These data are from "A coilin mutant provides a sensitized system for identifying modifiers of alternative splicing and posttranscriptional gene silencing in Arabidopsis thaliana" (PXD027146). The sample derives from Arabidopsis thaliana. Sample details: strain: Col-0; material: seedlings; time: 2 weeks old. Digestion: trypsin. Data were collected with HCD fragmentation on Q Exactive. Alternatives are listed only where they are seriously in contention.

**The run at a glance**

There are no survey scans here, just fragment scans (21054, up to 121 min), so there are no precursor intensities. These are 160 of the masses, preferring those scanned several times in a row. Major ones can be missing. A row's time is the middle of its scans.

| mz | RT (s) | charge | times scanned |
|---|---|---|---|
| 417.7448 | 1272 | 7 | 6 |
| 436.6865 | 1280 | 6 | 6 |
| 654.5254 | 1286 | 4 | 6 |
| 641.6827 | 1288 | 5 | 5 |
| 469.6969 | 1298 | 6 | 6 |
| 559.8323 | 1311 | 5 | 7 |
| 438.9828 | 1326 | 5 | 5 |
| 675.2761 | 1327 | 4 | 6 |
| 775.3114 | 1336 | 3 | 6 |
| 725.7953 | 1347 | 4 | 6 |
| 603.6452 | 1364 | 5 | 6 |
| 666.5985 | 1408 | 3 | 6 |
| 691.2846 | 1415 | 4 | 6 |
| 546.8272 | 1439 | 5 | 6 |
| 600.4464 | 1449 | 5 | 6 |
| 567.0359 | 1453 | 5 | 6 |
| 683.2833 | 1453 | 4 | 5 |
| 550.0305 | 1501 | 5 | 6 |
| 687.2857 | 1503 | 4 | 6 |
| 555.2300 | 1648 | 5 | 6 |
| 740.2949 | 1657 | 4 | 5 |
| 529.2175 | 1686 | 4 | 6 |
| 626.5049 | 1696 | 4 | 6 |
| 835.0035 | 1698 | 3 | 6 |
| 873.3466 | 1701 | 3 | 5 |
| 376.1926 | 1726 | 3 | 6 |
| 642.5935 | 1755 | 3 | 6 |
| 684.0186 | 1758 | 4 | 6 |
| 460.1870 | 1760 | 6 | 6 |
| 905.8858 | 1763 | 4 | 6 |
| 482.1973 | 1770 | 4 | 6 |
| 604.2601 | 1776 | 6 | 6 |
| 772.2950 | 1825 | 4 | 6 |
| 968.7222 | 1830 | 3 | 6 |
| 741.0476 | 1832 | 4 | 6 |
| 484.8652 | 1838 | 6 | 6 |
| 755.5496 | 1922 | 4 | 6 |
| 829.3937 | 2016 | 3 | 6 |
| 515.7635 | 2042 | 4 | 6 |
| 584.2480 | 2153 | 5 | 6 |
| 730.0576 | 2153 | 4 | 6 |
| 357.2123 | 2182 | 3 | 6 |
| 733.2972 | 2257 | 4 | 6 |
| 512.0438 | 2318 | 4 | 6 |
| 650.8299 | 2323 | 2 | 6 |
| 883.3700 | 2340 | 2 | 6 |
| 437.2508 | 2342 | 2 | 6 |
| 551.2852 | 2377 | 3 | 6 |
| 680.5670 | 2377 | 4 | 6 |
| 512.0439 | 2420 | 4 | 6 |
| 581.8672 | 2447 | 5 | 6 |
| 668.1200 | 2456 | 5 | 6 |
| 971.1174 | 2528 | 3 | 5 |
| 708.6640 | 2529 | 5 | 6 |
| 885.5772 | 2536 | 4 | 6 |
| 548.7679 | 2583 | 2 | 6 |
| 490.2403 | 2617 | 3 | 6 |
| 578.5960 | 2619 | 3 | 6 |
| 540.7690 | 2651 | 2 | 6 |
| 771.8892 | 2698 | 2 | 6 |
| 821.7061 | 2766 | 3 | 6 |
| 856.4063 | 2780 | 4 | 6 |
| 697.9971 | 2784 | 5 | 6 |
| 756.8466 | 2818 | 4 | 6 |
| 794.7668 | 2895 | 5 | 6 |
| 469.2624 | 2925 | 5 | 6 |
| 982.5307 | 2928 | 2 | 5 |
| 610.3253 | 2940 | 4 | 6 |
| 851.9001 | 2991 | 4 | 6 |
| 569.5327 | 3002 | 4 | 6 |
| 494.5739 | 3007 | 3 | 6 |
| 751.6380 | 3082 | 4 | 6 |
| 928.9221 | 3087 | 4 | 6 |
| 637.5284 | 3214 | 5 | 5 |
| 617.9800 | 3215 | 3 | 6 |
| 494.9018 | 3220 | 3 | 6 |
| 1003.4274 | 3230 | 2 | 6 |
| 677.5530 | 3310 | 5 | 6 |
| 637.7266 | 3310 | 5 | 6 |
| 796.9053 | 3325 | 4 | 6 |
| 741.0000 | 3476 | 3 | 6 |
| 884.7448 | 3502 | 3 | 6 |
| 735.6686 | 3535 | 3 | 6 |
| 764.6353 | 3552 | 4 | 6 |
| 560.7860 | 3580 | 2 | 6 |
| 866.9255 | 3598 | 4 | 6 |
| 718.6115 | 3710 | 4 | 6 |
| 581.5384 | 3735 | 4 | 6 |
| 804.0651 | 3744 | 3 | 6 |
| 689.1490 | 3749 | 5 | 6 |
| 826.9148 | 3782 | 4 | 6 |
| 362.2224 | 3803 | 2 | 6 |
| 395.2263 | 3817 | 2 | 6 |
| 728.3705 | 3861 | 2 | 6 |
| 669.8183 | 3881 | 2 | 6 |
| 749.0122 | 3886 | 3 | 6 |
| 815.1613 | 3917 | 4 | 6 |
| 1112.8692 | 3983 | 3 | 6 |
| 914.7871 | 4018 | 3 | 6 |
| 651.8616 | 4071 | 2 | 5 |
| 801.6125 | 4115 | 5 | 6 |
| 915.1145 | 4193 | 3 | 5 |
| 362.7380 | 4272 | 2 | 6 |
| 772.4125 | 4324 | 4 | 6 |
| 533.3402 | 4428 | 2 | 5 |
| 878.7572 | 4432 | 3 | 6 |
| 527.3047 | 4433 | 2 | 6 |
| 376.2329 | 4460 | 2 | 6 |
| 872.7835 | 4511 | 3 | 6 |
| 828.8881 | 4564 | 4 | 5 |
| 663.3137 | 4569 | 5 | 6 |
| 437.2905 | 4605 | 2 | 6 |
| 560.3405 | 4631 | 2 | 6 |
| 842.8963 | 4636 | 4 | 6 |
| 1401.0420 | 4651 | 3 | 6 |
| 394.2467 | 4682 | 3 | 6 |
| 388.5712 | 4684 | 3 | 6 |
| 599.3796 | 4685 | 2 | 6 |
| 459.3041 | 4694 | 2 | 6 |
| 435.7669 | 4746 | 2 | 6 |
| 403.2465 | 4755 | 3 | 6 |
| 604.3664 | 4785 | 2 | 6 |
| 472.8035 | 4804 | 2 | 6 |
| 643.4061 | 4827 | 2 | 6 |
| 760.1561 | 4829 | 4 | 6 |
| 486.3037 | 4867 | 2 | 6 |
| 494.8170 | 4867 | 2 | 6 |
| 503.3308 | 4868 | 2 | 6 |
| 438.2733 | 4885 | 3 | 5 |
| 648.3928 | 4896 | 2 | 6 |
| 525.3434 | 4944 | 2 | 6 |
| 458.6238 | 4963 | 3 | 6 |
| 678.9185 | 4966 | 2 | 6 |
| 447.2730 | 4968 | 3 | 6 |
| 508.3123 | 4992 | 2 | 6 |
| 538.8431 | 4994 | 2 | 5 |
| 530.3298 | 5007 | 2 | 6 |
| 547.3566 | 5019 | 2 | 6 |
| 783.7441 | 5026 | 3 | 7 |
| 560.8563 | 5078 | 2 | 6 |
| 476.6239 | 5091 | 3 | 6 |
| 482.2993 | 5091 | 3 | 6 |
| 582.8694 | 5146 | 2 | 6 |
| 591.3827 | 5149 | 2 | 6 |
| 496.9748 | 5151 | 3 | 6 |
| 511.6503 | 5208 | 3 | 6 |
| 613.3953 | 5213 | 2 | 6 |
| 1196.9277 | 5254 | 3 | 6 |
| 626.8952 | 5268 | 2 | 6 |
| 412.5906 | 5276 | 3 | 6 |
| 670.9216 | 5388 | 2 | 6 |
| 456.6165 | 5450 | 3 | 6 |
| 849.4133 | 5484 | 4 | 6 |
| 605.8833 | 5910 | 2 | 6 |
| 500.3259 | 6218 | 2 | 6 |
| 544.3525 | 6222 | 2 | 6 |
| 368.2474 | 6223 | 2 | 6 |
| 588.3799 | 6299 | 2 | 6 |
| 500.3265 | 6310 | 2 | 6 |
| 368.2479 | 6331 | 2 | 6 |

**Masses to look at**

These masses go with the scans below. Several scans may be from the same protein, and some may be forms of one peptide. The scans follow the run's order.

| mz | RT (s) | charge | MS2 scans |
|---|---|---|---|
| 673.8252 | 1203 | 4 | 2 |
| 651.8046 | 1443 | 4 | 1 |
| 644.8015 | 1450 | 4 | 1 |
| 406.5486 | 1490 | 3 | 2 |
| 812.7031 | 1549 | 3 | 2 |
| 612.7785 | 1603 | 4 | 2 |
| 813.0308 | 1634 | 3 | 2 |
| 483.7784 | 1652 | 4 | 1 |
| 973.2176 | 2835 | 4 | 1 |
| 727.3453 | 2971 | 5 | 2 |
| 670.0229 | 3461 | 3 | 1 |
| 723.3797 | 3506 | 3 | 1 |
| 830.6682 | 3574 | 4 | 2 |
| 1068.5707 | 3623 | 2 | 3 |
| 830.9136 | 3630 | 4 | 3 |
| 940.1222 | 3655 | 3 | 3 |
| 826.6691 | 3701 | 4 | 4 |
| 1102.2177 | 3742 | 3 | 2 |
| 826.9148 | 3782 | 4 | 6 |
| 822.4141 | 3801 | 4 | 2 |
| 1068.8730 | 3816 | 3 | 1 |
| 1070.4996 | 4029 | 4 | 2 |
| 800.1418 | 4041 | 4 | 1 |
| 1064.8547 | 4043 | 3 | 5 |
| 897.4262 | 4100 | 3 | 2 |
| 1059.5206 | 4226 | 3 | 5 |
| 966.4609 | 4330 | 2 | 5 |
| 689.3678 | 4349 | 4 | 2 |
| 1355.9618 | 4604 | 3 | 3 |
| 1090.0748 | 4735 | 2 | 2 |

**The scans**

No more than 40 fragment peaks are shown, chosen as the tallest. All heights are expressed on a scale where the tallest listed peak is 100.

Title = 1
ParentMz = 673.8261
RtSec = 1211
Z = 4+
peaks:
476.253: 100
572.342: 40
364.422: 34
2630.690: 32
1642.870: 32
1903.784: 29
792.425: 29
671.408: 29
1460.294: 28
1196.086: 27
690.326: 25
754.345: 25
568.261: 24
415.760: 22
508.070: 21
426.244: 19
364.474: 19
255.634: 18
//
ID: KKSLDVQSANNDEQNNDSTKPMTK (0.60) or other (0.40)
Interpreted peaks:
  476.253 y4+
  572.342 b5+
  792.425 y7+
  671.408 b6+
  754.345 y13++

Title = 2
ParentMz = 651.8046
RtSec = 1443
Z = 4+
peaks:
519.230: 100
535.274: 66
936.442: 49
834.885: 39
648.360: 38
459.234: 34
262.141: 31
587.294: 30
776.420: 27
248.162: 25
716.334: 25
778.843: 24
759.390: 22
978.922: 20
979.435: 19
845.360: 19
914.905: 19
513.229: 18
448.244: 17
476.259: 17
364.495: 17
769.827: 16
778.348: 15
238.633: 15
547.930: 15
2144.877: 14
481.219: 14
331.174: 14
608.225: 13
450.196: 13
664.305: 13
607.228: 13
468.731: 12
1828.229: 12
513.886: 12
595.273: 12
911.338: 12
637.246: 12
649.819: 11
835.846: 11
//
ID: RSSQQEESKEHNDLC(cam)QLSAETK (0.99)
Interpreted peaks:
  519.230 b13+++
  535.274 y5+
  936.442 y8+
  834.885 b14++
  648.360 y6+
  459.234 b4+
  587.294 b5+
  776.420 y7+
  248.162 y2+
  716.334 b6+
  778.843 b13++ isotope
  759.390 y7-NH3+
  978.922 b16++
  914.905 b15++
  448.244 y4+
  769.827 b13-NH3++
  778.348 b13++
  331.174 b3+
  468.731 y8++
  595.273 b10++

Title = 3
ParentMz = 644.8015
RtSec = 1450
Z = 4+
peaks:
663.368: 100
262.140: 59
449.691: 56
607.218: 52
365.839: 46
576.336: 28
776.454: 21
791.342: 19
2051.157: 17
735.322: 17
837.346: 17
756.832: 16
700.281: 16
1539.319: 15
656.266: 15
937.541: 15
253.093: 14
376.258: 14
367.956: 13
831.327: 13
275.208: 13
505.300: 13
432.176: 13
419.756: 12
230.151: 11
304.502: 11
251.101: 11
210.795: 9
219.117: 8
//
ID: SSQQEESKEHNDLC(cam)QLSAETKK (0.90)
Interpreted peaks:
  663.368 y6+
  576.336 y5+
  776.454 y7+
  756.832 b13++
  376.258 y3+
  275.208 y2+
  505.300 y4+

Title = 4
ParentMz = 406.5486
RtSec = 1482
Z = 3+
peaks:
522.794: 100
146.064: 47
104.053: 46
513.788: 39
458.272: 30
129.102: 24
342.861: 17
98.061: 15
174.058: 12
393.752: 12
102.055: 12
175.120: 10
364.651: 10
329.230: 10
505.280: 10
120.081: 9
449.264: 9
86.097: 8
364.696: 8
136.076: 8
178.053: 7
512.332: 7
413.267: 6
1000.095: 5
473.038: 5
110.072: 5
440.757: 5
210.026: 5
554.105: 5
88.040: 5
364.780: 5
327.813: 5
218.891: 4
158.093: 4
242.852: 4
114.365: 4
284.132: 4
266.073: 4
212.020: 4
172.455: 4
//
ID: (ac)-MEEEKVRVR (0.99)
Interpreted peaks:
  522.794 y8++
  146.064 a1+
  104.053 imm. M
  513.788 y8-H2O++
  458.272 y7++
  174.058 b1+
  393.752 y6++
  102.055 imm. E
  175.120 y1+
  329.230 y5++
  449.264 y7-H2O++
  512.332 y4-NH3+
  158.093 y1-NH3+

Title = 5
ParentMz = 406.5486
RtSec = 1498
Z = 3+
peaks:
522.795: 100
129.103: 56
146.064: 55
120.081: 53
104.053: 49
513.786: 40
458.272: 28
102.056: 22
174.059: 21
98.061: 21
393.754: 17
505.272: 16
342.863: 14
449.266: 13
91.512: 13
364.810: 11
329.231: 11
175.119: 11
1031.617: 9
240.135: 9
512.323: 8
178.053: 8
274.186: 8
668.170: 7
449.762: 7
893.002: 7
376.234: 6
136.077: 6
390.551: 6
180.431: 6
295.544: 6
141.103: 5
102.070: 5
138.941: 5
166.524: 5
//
Same precursor as scan 4 and at about the same time. Shared peaks include scan 4's b1+, y1+, y5++, y6++, y7++ and y8++.
ID: (ac)-MEEEKVRVR (0.99)
Interpreted peaks:
  522.795 y8++
  146.064 a1+
  104.053 imm. M
  513.786 y8-H2O++
  458.272 y7++
  102.056 imm. E
  174.059 b1+
  393.754 y6++
  449.266 y7-H2O++
  329.231 y5++
  175.119 y1+
  274.186 y2+
  449.762 y7-NH3++

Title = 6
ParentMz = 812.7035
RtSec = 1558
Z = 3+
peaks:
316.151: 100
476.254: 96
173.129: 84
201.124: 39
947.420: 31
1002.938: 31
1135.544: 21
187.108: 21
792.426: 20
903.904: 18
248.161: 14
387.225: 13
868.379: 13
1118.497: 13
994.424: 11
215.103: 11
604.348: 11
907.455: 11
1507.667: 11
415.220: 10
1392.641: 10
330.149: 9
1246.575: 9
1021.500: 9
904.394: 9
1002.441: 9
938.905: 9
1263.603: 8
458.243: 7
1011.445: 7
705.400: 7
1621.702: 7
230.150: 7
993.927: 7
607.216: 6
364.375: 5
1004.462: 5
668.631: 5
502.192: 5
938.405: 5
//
ID: SLDVQSANNDEQNNDSTKPMTK (0.99)
Interpreted peaks:
  316.151 b3+
  476.254 y4+
  173.129 a2+
  201.124 b2+
  947.420 y17++
  1002.938 y18-NH3++
  1135.544 y10+
  187.108 internal-DV-CO
  792.426 y7+
  903.904 y16++
  248.161 y2+
  387.225 a4+
  868.379 y15++
  1118.497 y20++
  215.103 internal-DV
  604.348 y5+
  907.455 y8+
  1507.667 y13+
  415.220 b4+
  1392.641 y12+
  330.149 internal-PMT
  1246.575 y11-NH3+
  1021.500 y9+
  1002.441 y18-H2O++
  938.905 y17-NH3++
  1263.603 y11+
  458.243 y4-H2O+
  1011.445 y18++
  705.400 y6+
  1621.702 y14+
  230.150 y2-H2O+
  1004.462 y9-NH3+
  938.405 y17-H2O++

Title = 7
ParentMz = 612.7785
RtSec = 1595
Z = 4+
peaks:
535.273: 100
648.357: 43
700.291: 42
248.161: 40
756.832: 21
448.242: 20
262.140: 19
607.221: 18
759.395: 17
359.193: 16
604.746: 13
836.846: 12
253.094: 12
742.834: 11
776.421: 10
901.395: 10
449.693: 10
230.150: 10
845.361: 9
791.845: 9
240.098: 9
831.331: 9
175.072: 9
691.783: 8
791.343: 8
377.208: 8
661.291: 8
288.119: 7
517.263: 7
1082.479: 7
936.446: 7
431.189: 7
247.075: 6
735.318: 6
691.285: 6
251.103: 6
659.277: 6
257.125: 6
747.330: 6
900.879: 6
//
Relative to scan 3, this peptide measures about 128.09 Da lighter. Shared peaks include scan 3's b13++. Moved by the same mass: scan 3's y3+ to 248.161 (y2+ here), y4+ to 377.208 (y3+ here), y5+ to 448.242 (y4+ here), y6+ to 535.273 (y5+ here), y7+ to 648.357 (y6+ here).
ID: SSQQEESKEHNDLC(cam)QLSAETK (0.99)
Interpreted peaks:
  535.273 y5+
  648.357 y6+
  700.291 b12++
  248.161 y2+
  756.832 b13++
  448.242 y4+
  759.395 y7-NH3+
  359.193 y3-H2O+
  836.846 b14++
  776.421 y7+
  230.150 y2-H2O+
  175.072 b2+
  691.783 b12-NH3++
  377.208 y3+
  288.119 internal-SAE
  517.263 y5-H2O+
  936.446 y8+
  431.189 b4+
  691.285 b12-H2O++
  257.125 internal-QQ
  900.879 b15++

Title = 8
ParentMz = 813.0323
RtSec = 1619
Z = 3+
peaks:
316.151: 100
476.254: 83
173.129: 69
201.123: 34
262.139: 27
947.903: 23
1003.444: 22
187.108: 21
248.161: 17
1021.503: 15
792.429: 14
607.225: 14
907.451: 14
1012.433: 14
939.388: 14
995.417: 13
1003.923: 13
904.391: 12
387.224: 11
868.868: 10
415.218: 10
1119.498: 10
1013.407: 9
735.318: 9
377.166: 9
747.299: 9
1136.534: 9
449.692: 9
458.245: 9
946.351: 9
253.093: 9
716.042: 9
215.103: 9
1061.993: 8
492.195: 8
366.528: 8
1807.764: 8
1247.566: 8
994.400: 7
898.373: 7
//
Against scan 6, this peptide measures about 0.99 Da heavier. Recurring here: scan 6's b2+, b3+, b4+, y2+, y4+, y7+, y8+ and y9+. Shifted by that mass, divided by the ion's charge: that scan's y10+ to 1136.534, y15++ to 868.868, y16++ to 904.391, y17++ to 947.903.
ID: SLDVQSANNDEQN(deam)NDSTKPMTK (0.90) or SLDVQSANNDEQNN(deam)DSTKPMTK (0.05)
Interpreted peaks, taking the likeliest candidate:
  316.151 b3+
  476.254 y4+
  173.129 a2+
  201.123 b2+
  947.903 y17++
  187.108 internal-DV-CO
  248.161 y2+
  1021.503 y9+
  792.429 y7+
  907.451 y8+
  939.388 y17-NH3++
  904.391 y16++
  387.224 a4+
  868.868 y15++
  415.218 b4+
  1119.498 y10-NH3+
  1136.534 y10+
  458.245 y4-H2O+
  215.103 internal-DV
  1807.764 y16+
  1247.566 y11-NH3+

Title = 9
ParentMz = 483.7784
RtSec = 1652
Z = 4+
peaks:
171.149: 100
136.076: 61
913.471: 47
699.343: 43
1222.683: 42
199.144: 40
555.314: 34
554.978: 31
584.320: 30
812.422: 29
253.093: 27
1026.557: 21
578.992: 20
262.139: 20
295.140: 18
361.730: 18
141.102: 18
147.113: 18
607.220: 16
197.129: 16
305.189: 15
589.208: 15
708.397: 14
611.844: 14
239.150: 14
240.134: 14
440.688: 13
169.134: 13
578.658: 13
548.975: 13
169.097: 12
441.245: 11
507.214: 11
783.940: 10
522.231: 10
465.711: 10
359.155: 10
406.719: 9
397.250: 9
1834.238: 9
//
ID: VVAPSQKPVITIDHQATK (0.99)
Interpreted peaks:
  171.149 a2+
  913.471 y8+
  699.343 y6+
  1222.683 y11+
  199.144 b2+
  555.314 y15+++ isotope
  554.978 y15+++
  584.320 y5+
  812.422 y7+
  253.093 internal-DH
  1026.557 y9+
  578.992 y16+++ isotope
  141.102 internal-AP-CO
  147.113 y1+
  197.129 internal-PV
  611.844 y11++
  169.134 internal-PV-CO
  578.658 y16+++
  169.097 internal-AP
  441.245 internal-PSQK
  406.719 y7++

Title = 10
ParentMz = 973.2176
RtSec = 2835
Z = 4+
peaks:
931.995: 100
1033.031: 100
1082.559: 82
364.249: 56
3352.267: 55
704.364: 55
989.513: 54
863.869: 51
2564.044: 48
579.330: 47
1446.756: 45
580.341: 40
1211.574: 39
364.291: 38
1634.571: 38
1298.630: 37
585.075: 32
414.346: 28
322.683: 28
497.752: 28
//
ID: EKHC(cam)ETLENQQAEEVSDGFGDEVVPVEVRPGHIR (0.60) or other (0.40)
Interpreted peaks:
  931.995 y17++
  1033.031 y19++
  1082.559 y20++
  989.513 y18++
  863.869 b14++
  579.330 y5+
  580.341 y10++
  1211.574 y32+++

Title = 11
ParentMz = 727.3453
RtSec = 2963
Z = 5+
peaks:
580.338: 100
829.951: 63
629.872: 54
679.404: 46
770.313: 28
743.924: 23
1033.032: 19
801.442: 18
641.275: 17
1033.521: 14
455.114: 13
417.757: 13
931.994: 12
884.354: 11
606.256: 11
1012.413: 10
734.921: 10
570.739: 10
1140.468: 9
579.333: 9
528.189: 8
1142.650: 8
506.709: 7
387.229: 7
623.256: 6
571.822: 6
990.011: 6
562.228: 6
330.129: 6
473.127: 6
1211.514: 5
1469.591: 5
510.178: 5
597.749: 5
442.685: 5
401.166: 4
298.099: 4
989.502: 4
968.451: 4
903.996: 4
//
ID: HC(cam)ETLENQQAEEVSDGFGDEVVPVEVRPGHIR (0.99)
Interpreted peaks:
  580.338 y10++
  829.951 y15++
  629.872 y11++
  679.404 y12++
  770.313 b6+
  743.924 y13++
  1033.032 y19++
  801.442 y14++
  641.275 b5+
  417.757 y7++
  931.994 y17++
  884.354 b7+
  606.256 b10++
  1012.413 b8+
  734.921 y13-H2O++
  570.739 b9++
  1140.468 b9+
  579.333 y5+
  528.189 b4+
  1142.650 y10-NH3+
  506.709 b8++
  387.229 y10+++
  623.256 b5-H2O+
  571.822 y10-NH3++
  990.011 y18++ isotope
  562.228 b9-NH3++
  330.129 internal-AEE
  1211.514 b10+
  1469.591 b12+
  510.178 b4-H2O+
  597.749 b10-NH3++
  442.685 b7++
  401.166 internal-GDEV
  298.099 b2+
  989.502 y18++

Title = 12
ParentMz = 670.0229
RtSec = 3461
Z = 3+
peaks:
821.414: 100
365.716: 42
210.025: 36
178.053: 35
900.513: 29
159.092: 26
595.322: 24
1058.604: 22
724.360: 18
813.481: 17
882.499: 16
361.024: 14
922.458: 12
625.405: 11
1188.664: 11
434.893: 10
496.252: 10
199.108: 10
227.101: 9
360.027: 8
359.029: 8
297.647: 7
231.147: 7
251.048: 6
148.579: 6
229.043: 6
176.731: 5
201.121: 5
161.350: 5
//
ID: RLIELTSSWTPEVSSFR (0.99)
Interpreted peaks:
  821.414 y7+
  900.513 b8+
  159.092 imm. W
  595.322 y5+
  724.360 y6+
  813.481 b7+
  882.499 b8-H2O+
  922.458 y8+
  625.405 b5+
  496.252 y4+
  199.108 internal-TP
  227.101 internal-PE

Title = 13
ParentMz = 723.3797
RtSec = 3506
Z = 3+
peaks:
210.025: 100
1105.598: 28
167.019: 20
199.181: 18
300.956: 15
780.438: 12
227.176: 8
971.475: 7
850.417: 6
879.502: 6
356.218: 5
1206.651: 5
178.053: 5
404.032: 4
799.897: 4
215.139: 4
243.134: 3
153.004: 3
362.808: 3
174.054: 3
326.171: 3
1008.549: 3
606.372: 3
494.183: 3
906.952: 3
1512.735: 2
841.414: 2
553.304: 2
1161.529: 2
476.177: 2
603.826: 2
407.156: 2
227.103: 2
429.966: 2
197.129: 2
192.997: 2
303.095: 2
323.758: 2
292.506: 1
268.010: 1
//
ID: LIELTSSW(diox)TPEVSSFRVGK (0.85) or other (0.15)
Interpreted peaks:
  1105.598 y10+
  199.181 a2+
  780.438 y7+
  227.176 b2+
  971.475 y17++
  850.417 y15++
  879.502 y8+
  356.218 b3+
  1206.651 y11+
  799.897 y14++
  326.171 internal-PEV
  1008.549 y9+
  606.372 y5+
  906.952 y16++
  841.414 y15-H2O++
  553.304 y10++
  603.826 y11++
  407.156 internal-SW(diox)T

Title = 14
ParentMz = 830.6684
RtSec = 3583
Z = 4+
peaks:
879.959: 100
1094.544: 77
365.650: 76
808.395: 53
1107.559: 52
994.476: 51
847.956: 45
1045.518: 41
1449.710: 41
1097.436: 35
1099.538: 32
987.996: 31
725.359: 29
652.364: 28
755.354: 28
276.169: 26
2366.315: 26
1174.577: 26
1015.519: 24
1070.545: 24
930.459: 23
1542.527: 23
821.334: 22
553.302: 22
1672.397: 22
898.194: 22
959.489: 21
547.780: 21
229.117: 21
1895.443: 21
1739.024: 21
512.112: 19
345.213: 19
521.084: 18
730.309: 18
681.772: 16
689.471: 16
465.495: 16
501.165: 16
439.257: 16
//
ID: FKPLAGTDEASLDSEPLVENVLWNGNM(ox)TKK (0.90)
Interpreted peaks:
  879.959 y15++
  808.395 y7+
  1107.559 y9+
  994.476 y8+
  847.956 y15-CH4SO++
  1045.518 y18++
  1449.710 y12+
  1099.538 b11-H2O+
  987.996 y17++
  725.359 y12++
  652.364 internal-PLVENV
  276.169 b2+
  959.489 b9+
  229.117 internal-LD
  439.257 internal-EPLV

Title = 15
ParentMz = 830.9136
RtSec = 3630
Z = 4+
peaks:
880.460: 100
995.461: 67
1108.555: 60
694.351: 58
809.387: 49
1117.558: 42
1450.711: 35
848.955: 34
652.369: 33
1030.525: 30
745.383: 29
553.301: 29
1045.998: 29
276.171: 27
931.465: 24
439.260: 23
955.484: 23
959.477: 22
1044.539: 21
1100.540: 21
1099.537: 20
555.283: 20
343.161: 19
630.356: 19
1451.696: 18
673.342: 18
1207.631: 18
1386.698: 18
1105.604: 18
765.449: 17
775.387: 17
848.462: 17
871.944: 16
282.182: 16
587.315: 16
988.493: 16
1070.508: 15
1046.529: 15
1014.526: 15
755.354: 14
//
Relative to scan 14, this peptide measures about 0.98 Da heavier. Shared peaks include that scan's b2+ and b9+. Shifted by that mass, divided by the ion's charge: scan 14's y7+ to 809.387, y8+ to 995.461, y9+ to 1108.555, y12+ to 1450.711, y15++ to 880.460.
ID: FKPLAGTDEASLDSEPLVENVLWN(deam)GNM(ox)TKK (0.90)
Interpreted peaks:
  880.460 y15++
  995.461 y8+
  1108.555 y9+
  694.351 y6+
  809.387 y7+
  1117.558 b11+
  1450.711 y12+
  652.369 internal-PLVENV
  1030.525 b10+
  745.383 y7-CH4SO+
  553.301 internal-PLVEN
  1045.998 y18++
  276.171 b2+
  931.465 y8-CH4SO+
  439.260 internal-EPLV
  959.477 b9+
  1100.540 b11-NH3+
  1099.537 b11-H2O+
  555.283 internal-PLAGTD
  343.161 internal-VEN
  630.356 y6-CH4SO+
  673.342 b13++
  1207.631 y10+
  1386.698 y12-CH4SO+
  775.387 y13++
  848.462 y15-CH4SO++
  871.944 y15-NH3++
  282.182 internal-PLA
  587.315 y15+++
  988.493 y17++

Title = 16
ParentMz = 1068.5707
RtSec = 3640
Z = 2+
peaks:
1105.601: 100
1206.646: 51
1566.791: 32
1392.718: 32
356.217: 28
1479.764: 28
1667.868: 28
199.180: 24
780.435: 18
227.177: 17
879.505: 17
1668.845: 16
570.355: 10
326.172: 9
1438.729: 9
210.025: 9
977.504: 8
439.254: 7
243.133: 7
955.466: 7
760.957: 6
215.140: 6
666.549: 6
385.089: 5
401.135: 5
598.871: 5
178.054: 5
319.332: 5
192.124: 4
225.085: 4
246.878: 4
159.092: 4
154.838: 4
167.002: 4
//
Against scan 13, the neutral mass is about 31.99 Da lighter. The peaks in common include scan 13's b2+, b3+, y7+, y8+, y10+ and y11+.
ID: LIELTSSWTPEVSSFRVGK (0.99)
Interpreted peaks:
  1105.601 y10+
  1206.646 y11+
  1566.791 y14+
  1392.718 y12+
  356.217 b3+
  1479.764 y13+
  199.180 a2+
  780.435 y7+
  227.177 b2+
  879.505 y8+
  570.355 b5+
  326.172 internal-PEV
  243.133 internal-IE
  215.140 internal-LT
  159.092 imm. W

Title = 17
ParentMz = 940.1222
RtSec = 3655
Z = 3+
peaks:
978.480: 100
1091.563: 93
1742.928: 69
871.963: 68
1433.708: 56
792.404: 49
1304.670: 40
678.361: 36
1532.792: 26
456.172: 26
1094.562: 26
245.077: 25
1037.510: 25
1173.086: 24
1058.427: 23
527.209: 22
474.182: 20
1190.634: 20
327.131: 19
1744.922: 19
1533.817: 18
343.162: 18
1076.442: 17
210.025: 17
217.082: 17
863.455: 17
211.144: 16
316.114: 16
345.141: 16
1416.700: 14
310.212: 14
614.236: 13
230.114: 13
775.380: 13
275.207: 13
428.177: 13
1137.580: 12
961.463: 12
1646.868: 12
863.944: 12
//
ID: AGTDEASLDSEPLVENVLWNGNMTKK (0.99)
Interpreted peaks:
  978.480 y8+
  1091.563 y9+
  1742.928 y15+
  871.963 y15++
  1433.708 y12+
  792.404 y7+
  1304.670 y11+
  678.361 y6+
  1532.792 y13+
  456.172 b5-H2O+
  245.077 internal-DE
  1037.510 y18++
  1173.086 y21++
  1058.427 b11-H2O+
  527.209 b6-H2O+
  474.182 b5+
  1190.634 y10+
  327.131 b4-H2O+
  343.162 internal-VEN
  1076.442 b11+
  217.082 internal-TD
  863.455 y15-NH3++
  211.144 internal-PL
  316.114 internal-DEA
  345.141 b4+
  1416.700 y12-NH3+
  310.212 internal-PLV
  614.236 b7-H2O+
  230.114 b3+
  775.380 y7-NH3+
  275.207 y2+
  1137.580 y20++
  961.463 y8-NH3+

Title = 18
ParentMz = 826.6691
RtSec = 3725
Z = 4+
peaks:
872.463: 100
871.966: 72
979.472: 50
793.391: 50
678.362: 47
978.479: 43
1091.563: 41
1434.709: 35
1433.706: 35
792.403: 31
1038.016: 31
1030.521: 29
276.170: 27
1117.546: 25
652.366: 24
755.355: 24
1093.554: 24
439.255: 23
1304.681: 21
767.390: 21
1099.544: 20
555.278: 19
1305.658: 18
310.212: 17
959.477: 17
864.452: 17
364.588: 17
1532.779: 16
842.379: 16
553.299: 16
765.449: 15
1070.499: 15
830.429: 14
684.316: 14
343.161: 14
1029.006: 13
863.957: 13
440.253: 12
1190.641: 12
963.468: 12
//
Compared with scan 14, the neutral mass is about 16.00 Da lighter. The peaks in common include scan 14's b2+ and b9+. Shifted by that mass, divided by the ion's charge: scan 14's y7+ to 792.403, y8+ to 978.479, y9+ to 1091.563, y12+ to 1433.706, y15++ to 871.966.
ID: FKPLAGTDEASLDSEPLVENVLWNGNMTKK (0.90)
Interpreted peaks:
  872.463 y15++ isotope
  871.966 y15++
  678.362 y6+
  978.479 y8+
  1091.563 y9+
  1434.709 y12+ isotope
  1433.706 y12+
  792.403 y7+
  1030.521 b10+
  276.170 b2+
  1117.546 b11+
  652.366 internal-PLVENV
  439.255 internal-EPLV
  1304.681 y11+
  1099.544 b11-H2O+
  555.278 internal-PLAGTD
  310.212 internal-PLV
  959.477 b9+
  1532.779 y13+
  553.299 internal-PLVEN
  830.429 b8+
  343.161 internal-VEN
  1029.006 y18-NH3++
  1190.641 y10+

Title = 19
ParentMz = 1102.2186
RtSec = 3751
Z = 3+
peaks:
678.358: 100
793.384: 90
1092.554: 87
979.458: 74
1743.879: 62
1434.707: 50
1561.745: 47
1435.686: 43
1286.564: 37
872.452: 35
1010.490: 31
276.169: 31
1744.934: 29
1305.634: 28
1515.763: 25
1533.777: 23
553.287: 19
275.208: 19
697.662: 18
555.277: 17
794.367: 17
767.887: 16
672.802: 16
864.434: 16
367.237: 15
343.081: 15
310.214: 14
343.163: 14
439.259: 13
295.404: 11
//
Against scan 18, the neutral mass is about 0.99 Da heavier. Shared peaks include scan 18's b2+ and y6+. Shifted by that mass: scan 18's y7+ to 793.384, y8+ to 979.458, y9+ to 1092.554, y12+ to 1434.707, y13+ to 1533.777.
ID: FKPLAGTDEASLDSEPLVENVLWN(deam)GNMTKK (0.90)
Interpreted peaks:
  678.358 y6+
  793.384 y7+
  1092.554 y9+
  979.458 y8+
  1743.879 y15+
  1434.707 y12+
  1561.745 b15+
  872.452 y15++
  1010.490 y28+++
  276.169 b2+
  1305.634 b24-NH3++
  1515.763 y13-H2O+
  1533.777 y13+
  275.208 y2+
  555.277 internal-PLAGTD
  310.214 internal-PLV
  343.163 internal-VEN

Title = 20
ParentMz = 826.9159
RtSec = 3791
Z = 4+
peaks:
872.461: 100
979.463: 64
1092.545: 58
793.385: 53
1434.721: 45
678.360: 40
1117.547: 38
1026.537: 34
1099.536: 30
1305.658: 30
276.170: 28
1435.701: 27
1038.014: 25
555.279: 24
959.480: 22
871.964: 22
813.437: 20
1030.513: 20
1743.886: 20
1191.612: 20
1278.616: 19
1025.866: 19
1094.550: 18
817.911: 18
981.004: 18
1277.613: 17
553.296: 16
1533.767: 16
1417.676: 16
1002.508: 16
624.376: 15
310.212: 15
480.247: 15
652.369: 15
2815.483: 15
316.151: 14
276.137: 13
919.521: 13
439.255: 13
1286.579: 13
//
Same neutral mass as scan 19, at another charge. Shared peaks include scan 19's b2+, y6+, y7+, y8+, y9+, y13+, y15+ and y15++.
ID: FKPLAGTDEASLDSEPLVENVLWN(deam)GNMTKK (0.90)
Interpreted peaks:
  872.461 y15++
  979.463 y8+
  1092.545 y9+
  793.385 y7+
  678.360 y6+
  1117.547 b11+
  1099.536 b11-H2O+
  1305.658 y11+
  276.170 b2+
  1038.014 y18++
  555.279 internal-PLAGTD
  959.480 b9+
  1030.513 b10+
  1743.886 y15+
  1191.612 y10+
  1094.550 y19++
  553.296 internal-PLVEN
  1533.767 y13+
  1417.676 y12-NH3+
  310.212 internal-PLV
  480.247 b9++
  652.369 internal-PLVENV
  316.151 internal-SLD
  439.255 internal-EPLV

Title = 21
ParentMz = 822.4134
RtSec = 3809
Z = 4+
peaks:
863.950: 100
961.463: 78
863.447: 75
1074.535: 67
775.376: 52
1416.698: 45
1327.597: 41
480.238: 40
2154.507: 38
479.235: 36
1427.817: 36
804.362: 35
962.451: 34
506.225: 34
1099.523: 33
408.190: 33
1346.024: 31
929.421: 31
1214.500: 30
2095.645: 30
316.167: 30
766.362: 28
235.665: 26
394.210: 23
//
ID: FKPLAGTDEASLDSEPLVENVLWNGN(-nh3)MTKK (0.20) or FKPLAGTDEASLDSEPLVENVLWN(-nh3)GNMTKK (0.20) or other (0.60)
Interpreted peaks, taking the likeliest candidate:
  863.950 y15++ isotope
  961.463 y8+
  863.447 y15++
  1074.535 y9+
  775.376 y7+
  1416.698 y12+
  480.238 b9++
  1099.523 b11-H2O+

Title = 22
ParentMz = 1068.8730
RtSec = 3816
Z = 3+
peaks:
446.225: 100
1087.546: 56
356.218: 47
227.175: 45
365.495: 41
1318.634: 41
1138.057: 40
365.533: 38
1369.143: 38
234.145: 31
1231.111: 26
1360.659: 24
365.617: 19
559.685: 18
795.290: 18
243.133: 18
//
ID: LIELTSSWTPEVSSFRVGKISYYDPDSK (0.90)
Interpreted peaks:
  446.225 y4+
  1087.546 y19++
  356.218 b3+
  227.175 b2+
  1138.057 y20++
  234.145 y2+
  1231.111 y21++
  243.133 internal-IE

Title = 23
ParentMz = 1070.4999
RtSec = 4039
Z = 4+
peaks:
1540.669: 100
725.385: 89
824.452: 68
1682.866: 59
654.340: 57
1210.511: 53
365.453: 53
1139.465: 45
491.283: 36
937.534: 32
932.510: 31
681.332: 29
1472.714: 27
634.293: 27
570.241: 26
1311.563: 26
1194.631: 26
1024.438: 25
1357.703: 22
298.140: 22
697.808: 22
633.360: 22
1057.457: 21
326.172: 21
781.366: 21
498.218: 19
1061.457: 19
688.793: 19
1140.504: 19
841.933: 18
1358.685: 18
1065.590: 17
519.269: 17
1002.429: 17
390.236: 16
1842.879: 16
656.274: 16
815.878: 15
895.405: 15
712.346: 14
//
ID: RYAQDFNEDATTQPAEAETLANC(cam)PIDYEQLVAYTGSVK (0.99)
Interpreted peaks:
  1540.669 b13+
  725.385 y7+
  824.452 y8+
  1682.866 y15+
  654.340 y6+
  1210.511 b10+
  1139.465 b9+
  491.283 y5+
  937.534 y9+
  1472.714 y13+
  634.293 b5+
  570.241 b9++
  1311.563 b11+
  1194.631 y11+
  1024.438 b8+
  1357.703 y12+
  298.140 internal-PAE
  697.808 b12-H2O++
  326.172 internal-PID
  781.366 b6+
  498.218 internal-PAEAE
  1061.457 b19-NH3++
  841.933 y15++
  1065.590 y10+
  519.269 b4+
  390.236 y4+
  1842.879 y16+
  656.274 b11++
  895.405 b7+

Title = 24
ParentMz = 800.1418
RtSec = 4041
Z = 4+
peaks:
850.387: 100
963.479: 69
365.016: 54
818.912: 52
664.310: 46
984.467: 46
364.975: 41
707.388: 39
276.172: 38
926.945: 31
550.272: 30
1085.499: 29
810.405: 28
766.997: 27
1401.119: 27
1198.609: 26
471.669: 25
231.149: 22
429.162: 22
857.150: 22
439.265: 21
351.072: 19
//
ID: FKPLAGTDEASLDSEPLVENVLWNGNMTK with a sodium ion in place of a proton (+21.982 Da) (unlocalised) (0.40) or other (0.60)
Interpreted peaks:
  850.387 y7+
  963.479 y8+
  818.912 y14++
  664.310 y6+
  984.467 y17++
  276.172 b2+
  926.945 y16++
  550.272 y5+
  810.405 y14-NH3++
  429.162 internal-DSEP

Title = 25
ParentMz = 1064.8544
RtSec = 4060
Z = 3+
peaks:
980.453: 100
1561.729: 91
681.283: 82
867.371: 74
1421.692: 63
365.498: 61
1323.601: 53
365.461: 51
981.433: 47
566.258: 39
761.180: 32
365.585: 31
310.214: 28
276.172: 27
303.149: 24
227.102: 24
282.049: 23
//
Against scan 15, this peptide measures about 128.08 Da lighter. Shared peaks include scan 15's b2+. Moved by the same mass: that scan's y6+ to 566.258 (y5+ here), y8+ to 867.371 (y7+ here), y9+ to 980.453 (y8+ here).
ID: FKPLAGTDEASLDSEPLVENVLWN(deam)GNM(ox)TK (0.90)
Interpreted peaks:
  980.453 y8+
  1561.729 b15+
  681.283 y6+
  867.371 y7+
  1421.692 y12+
  566.258 y5+
  310.214 internal-PLV
  276.172 b2+
  227.102 internal-EP

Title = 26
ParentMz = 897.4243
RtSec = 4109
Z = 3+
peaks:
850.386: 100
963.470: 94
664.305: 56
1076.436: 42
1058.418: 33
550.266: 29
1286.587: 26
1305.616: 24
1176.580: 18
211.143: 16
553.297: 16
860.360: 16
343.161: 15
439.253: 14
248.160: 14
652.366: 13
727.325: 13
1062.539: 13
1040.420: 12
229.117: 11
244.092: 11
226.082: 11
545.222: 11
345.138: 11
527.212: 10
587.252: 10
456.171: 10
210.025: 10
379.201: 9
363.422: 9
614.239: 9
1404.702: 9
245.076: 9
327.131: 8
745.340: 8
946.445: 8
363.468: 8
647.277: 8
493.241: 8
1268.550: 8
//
Against scan 17, the neutral mass is about 128.09 Da lighter. The peaks in common include that scan's b4+ and b11+. Moved by the same mass: scan 17's y6+ to 550.266 (y5+ here), y7+ to 664.305 (y6+ here), y8+ to 850.386 (y7+ here), y9+ to 963.470 (y8+ here), y10+ to 1062.539 (y9+ here).
ID: AGTDEASLDSEPLVENVLWNGNMTK (0.98)
Interpreted peaks:
  850.386 y7+
  963.470 y8+
  664.305 y6+
  1076.436 b11+
  1058.418 b11-H2O+
  550.266 y5+
  1286.587 b13+
  1305.616 y11+
  1176.580 y10+
  211.143 internal-PL
  553.297 internal-PLVEN
  860.360 b9+
  343.161 internal-VEN
  439.253 internal-EPLV
  248.160 y2+
  652.366 internal-PLVENV
  727.325 b8-H2O+
  1062.539 y9+
  229.117 internal-LD
  244.092 internal-EN
  226.082 internal-EN-H2O
  545.222 b6+
  345.138 b4+
  527.212 b6-H2O+
  456.171 b5-H2O+
  379.201 y3+
  614.239 b7-H2O+
  1404.702 y12+
  245.076 internal-DE
  327.131 b4-H2O+
  745.340 b8+
  946.445 y8-NH3+
  647.277 y6-NH3+
  493.241 y4+
  1268.550 b13-H2O+

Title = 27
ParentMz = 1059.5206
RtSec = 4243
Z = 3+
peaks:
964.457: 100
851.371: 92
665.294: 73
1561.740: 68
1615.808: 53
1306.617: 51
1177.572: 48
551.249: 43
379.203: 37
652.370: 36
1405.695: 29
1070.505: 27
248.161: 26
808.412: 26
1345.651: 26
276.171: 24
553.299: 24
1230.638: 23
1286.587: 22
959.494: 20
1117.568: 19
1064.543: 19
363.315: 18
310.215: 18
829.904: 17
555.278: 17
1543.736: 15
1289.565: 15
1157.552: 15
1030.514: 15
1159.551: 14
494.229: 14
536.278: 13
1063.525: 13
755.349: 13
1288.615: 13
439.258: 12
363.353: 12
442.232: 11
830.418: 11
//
Against scan 25, this peptide measures about 16.00 Da lighter. The peaks in common include scan 25's b2+ and b15+. Moved by the same mass: scan 25's y6+ to 665.294, y7+ to 851.371, y8+ to 964.457, y12+ to 1405.695.
ID: FKPLAGTDEASLDSEPLVENVLWNGN(deam)MTK (0.98)
Interpreted peaks:
  964.457 y8+
  851.371 y7+
  665.294 y6+
  1561.740 b15+
  1615.808 y14+
  1306.617 y11+
  1177.572 y10+
  551.249 y5+
  379.203 y3+
  652.370 internal-PLVENV
  1405.695 y12+
  248.161 y2+
  808.412 y14++
  1345.651 b13+
  276.171 b2+
  553.299 internal-PLVEN
  1230.638 b12+
  959.494 b9+
  1117.568 b11+
  310.215 internal-PLV
  829.904 b16++
  555.278 internal-PLAGTD
  1543.736 b15-H2O+
  1289.565 y11-NH3+
  1030.514 b10+
  1159.551 y10-H2O+
  494.229 y4+
  1063.525 y9+
  1288.615 y11-H2O+
  439.258 internal-EPLV
  442.232 internal-VENV

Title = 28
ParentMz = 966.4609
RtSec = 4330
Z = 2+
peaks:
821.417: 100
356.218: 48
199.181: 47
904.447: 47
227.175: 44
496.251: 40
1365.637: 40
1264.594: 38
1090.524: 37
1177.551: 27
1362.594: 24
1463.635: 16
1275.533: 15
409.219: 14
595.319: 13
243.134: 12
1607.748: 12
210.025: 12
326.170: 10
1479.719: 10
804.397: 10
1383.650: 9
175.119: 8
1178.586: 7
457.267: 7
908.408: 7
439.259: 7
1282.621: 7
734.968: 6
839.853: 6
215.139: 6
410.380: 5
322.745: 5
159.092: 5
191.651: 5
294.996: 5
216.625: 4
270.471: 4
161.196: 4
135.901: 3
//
Relative to scan 12, this peptide measures about 76.14 Da lighter. Shared peaks include scan 12's y4+, y5+ and y7+.
ID: LIELTSSWT(ph)PEVSSFR (0.99)
Interpreted peaks:
  821.417 y7+
  356.218 b3+
  199.181 a2+
  904.447 y8-H3PO4+
  227.175 b2+
  496.251 y4+
  1365.637 y12-H3PO4+
  1264.594 y11-H3PO4+
  1090.524 y9-H3PO4+
  1275.533 y10+
  409.219 y3+
  595.319 y5+
  243.134 internal-IE
  326.170 internal-PEV
  804.397 y7-NH3+
  175.119 y1+
  457.267 internal-IELT
  215.139 internal-LT
  159.092 imm. W

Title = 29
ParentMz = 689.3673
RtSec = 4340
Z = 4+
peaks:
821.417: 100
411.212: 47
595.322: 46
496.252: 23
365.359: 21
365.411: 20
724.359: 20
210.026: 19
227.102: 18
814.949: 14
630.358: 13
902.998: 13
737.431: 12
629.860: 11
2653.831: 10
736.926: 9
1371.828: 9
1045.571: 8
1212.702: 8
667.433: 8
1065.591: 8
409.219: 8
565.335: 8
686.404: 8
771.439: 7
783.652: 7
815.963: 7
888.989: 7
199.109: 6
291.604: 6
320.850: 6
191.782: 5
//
Compared with scan 12, the neutral mass is about 746.39 Da heavier. The peaks in common include that scan's y4+, y5+, y6+ and y7+.
ID: KGDVIAYRLIELTSSWTPEVSSFR (0.90)
Interpreted peaks:
  821.417 y7+
  411.212 y7++
  595.322 y5+
  496.252 y4+
  724.359 y6+
  227.102 internal-PE
  814.949 b15-H2O++
  630.358 b11++ isotope
  737.431 b13++ isotope
  629.860 b11++
  736.926 b13++
  409.219 y3+
  565.335 b10++
  686.404 b12++
  771.439 b14-H2O++
  199.109 internal-TP

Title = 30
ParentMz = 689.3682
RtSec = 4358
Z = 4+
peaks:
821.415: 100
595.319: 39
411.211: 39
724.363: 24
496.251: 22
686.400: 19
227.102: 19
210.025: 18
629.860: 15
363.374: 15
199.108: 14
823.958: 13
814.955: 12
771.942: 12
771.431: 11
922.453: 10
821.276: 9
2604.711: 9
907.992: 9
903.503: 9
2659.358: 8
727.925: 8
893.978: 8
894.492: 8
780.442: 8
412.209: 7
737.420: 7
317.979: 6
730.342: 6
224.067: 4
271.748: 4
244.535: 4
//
Same precursor as scan 29 and at about the same time. Shared peaks include scan 29's b11++, b12++, y4+, y5+, y6+, y7+ and y7++.
ID: KGDVIAYRLIELTSSWTPEVSSFR (0.90)
Interpreted peaks:
  821.415 y7+
  595.319 y5+
  411.211 y7++
  724.363 y6+
  496.251 y4+
  686.400 b12++
  227.102 internal-PE
  629.860 b11++
  199.108 internal-TP
  823.958 b15++
  814.955 b15-H2O++
  771.431 b14-H2O++
  922.453 y8+
  907.992 b16-H2O++
  903.503 b8+
  727.925 b13-H2O++
  780.442 b14++

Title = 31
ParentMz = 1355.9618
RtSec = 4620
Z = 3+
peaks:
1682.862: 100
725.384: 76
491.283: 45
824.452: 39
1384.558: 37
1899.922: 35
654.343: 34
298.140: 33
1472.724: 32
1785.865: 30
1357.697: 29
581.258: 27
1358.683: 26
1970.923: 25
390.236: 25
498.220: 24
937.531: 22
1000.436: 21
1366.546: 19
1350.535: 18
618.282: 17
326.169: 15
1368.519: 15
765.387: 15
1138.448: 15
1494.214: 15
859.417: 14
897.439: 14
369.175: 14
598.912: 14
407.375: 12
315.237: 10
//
Relative to scan 23, this peptide measures about 213.11 Da lighter. The peaks in common include that scan's y5+, y6+, y7+, y8+, y9+, y12+, y13+ and y15+.
ID: YAQDFNEDATTQPAEAETLANCPIDYEQLVAYTGSVK (0.90)
Interpreted peaks:
  1682.862 y15+
  725.384 y7+
  491.283 y5+
  824.452 y8+
  1384.558 b12+
  1899.922 y17+
  654.343 y6+
  298.140 internal-PAE
  1472.724 y13+
  1785.865 y16+
  1357.697 y12+
  1970.923 y18+
  390.236 y4+
  498.220 internal-PAEAE
  937.531 y9+
  1366.546 b12-H2O+
  326.169 internal-PID
  1138.448 b10-NH3+
  369.175 internal-PAEA

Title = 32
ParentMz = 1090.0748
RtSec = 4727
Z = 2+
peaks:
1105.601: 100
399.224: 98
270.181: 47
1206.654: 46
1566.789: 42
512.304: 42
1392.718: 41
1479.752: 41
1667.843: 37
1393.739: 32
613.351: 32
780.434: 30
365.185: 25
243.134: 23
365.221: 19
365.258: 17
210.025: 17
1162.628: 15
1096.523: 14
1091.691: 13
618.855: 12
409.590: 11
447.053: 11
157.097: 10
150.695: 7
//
Relative to scan 16, this peptide measures about 43.01 Da heavier. Shared peaks include that scan's y7+, y10+, y11+, y12+, y13+ and y14+. Moved by the same mass: that scan's b2+ to 270.181, b3+ to 399.224, b5+ to 613.351.
ID: (carb)-LIELTSSWTPEVSSFRVGK (0.90)
Interpreted peaks:
  1105.601 y10+
  399.224 b3+
  270.181 b2+
  1206.654 y11+
  1566.789 y14+
  512.304 b4+
  1392.718 y12+
  1479.752 y13+
  1667.843 y15+
  613.351 b5+
  780.434 y7+
  243.134 internal-IE
  157.097 b1+

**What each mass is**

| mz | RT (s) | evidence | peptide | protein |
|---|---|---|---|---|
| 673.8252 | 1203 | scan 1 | KKSLDVQSANNDEQNNDSTKPMTK (uncertain) | COIL, if the peptide is right |
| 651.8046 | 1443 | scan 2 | RSSQQEESKEHNDLC(cam)QLSAETK | COIL |
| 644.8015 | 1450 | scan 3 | SSQQEESKEHNDLC(cam)QLSAETKK | COIL |
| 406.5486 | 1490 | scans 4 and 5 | (ac)-MEEEKVRVR | COIL |
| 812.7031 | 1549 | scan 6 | SLDVQSANNDEQNNDSTKPMTK | COIL |
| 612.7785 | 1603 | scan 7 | SSQQEESKEHNDLC(cam)QLSAETK | COIL |
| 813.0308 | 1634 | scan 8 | SLDVQSANNDEQN(deam)NDSTKPMTK (site uncertain) | COIL |
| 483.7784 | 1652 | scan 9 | VVAPSQKPVITIDHQATK | COIL |
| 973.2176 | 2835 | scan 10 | EKHC(cam)ETLENQQAEEVSDGFGDEVVPVEVRPGHIR (uncertain) | COIL, if the peptide is right |
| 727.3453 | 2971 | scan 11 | HC(cam)ETLENQQAEEVSDGFGDEVVPVEVRPGHIR | COIL |
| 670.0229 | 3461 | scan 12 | RLIELTSSWTPEVSSFR | COIL |
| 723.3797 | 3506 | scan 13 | LIELTSSW(diox)TPEVSSFRVGK | COIL |
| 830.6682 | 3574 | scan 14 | FKPLAGTDEASLDSEPLVENVLWNGNM(ox)TKK | COIL |
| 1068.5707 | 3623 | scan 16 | LIELTSSWTPEVSSFRVGK | COIL |
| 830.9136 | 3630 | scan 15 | FKPLAGTDEASLDSEPLVENVLWN(deam)GNM(ox)TKK | COIL |
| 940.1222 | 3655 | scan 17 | AGTDEASLDSEPLVENVLWNGNMTKK | COIL |
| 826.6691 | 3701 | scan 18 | FKPLAGTDEASLDSEPLVENVLWNGNMTKK | COIL |
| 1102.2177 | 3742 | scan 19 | FKPLAGTDEASLDSEPLVENVLWN(deam)GNMTKK | COIL |
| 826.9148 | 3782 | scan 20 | FKPLAGTDEASLDSEPLVENVLWN(deam)GNMTKK | COIL |
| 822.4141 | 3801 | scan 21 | FKPLAGTDEASLDSEPLVENVLWNGN(-nh3)MTKK (only a guess) | COIL, if the peptide is right |
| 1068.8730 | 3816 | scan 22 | LIELTSSWTPEVSSFRVGKISYYDPDSK | COIL |
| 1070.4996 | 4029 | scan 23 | RYAQDFNEDATTQPAEAETLANC(cam)PIDYEQLVAYTGSVK | COIL |
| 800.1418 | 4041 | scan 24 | FKPLAGTDEASLDSEPLVENVLWNGNMTK with a sodium ion in place of a proton (+21.982 Da) (unlocalised) (only a guess) | COIL, if the peptide is right |
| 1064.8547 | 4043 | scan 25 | FKPLAGTDEASLDSEPLVENVLWN(deam)GNM(ox)TK | COIL |
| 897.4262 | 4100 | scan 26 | AGTDEASLDSEPLVENVLWNGNMTK | COIL |
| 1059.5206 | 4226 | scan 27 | FKPLAGTDEASLDSEPLVENVLWNGN(deam)MTK | COIL |
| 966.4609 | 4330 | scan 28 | LIELTSSWT(ph)PEVSSFR | COIL |
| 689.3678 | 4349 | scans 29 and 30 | KGDVIAYRLIELTSSWTPEVSSFR | COIL |
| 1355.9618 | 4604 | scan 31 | YAQDFNEDATTQPAEAETLANCPIDYEQLVAYTGSVK | COIL |
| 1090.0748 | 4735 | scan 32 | (carb)-LIELTSSWTPEVSSFRVGK | COIL |

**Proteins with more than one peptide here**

- Scans 2, 3, 4, 5, 6, 7, 8, 9, 11, 12, 13, 14, 15, 16, 17, 18, 19, 20, 22, 23, 25, 26, 27, 28, 29, 30, 31 and 32: 18 peptides of Coilin (COIL, Q8RWK8). These scans cover residues 1-9, 209-230, 233-255, 288-305, 308-369 and 384-457 of its 608 residues. Scans 1, 10, 21 and 24 may belong here too.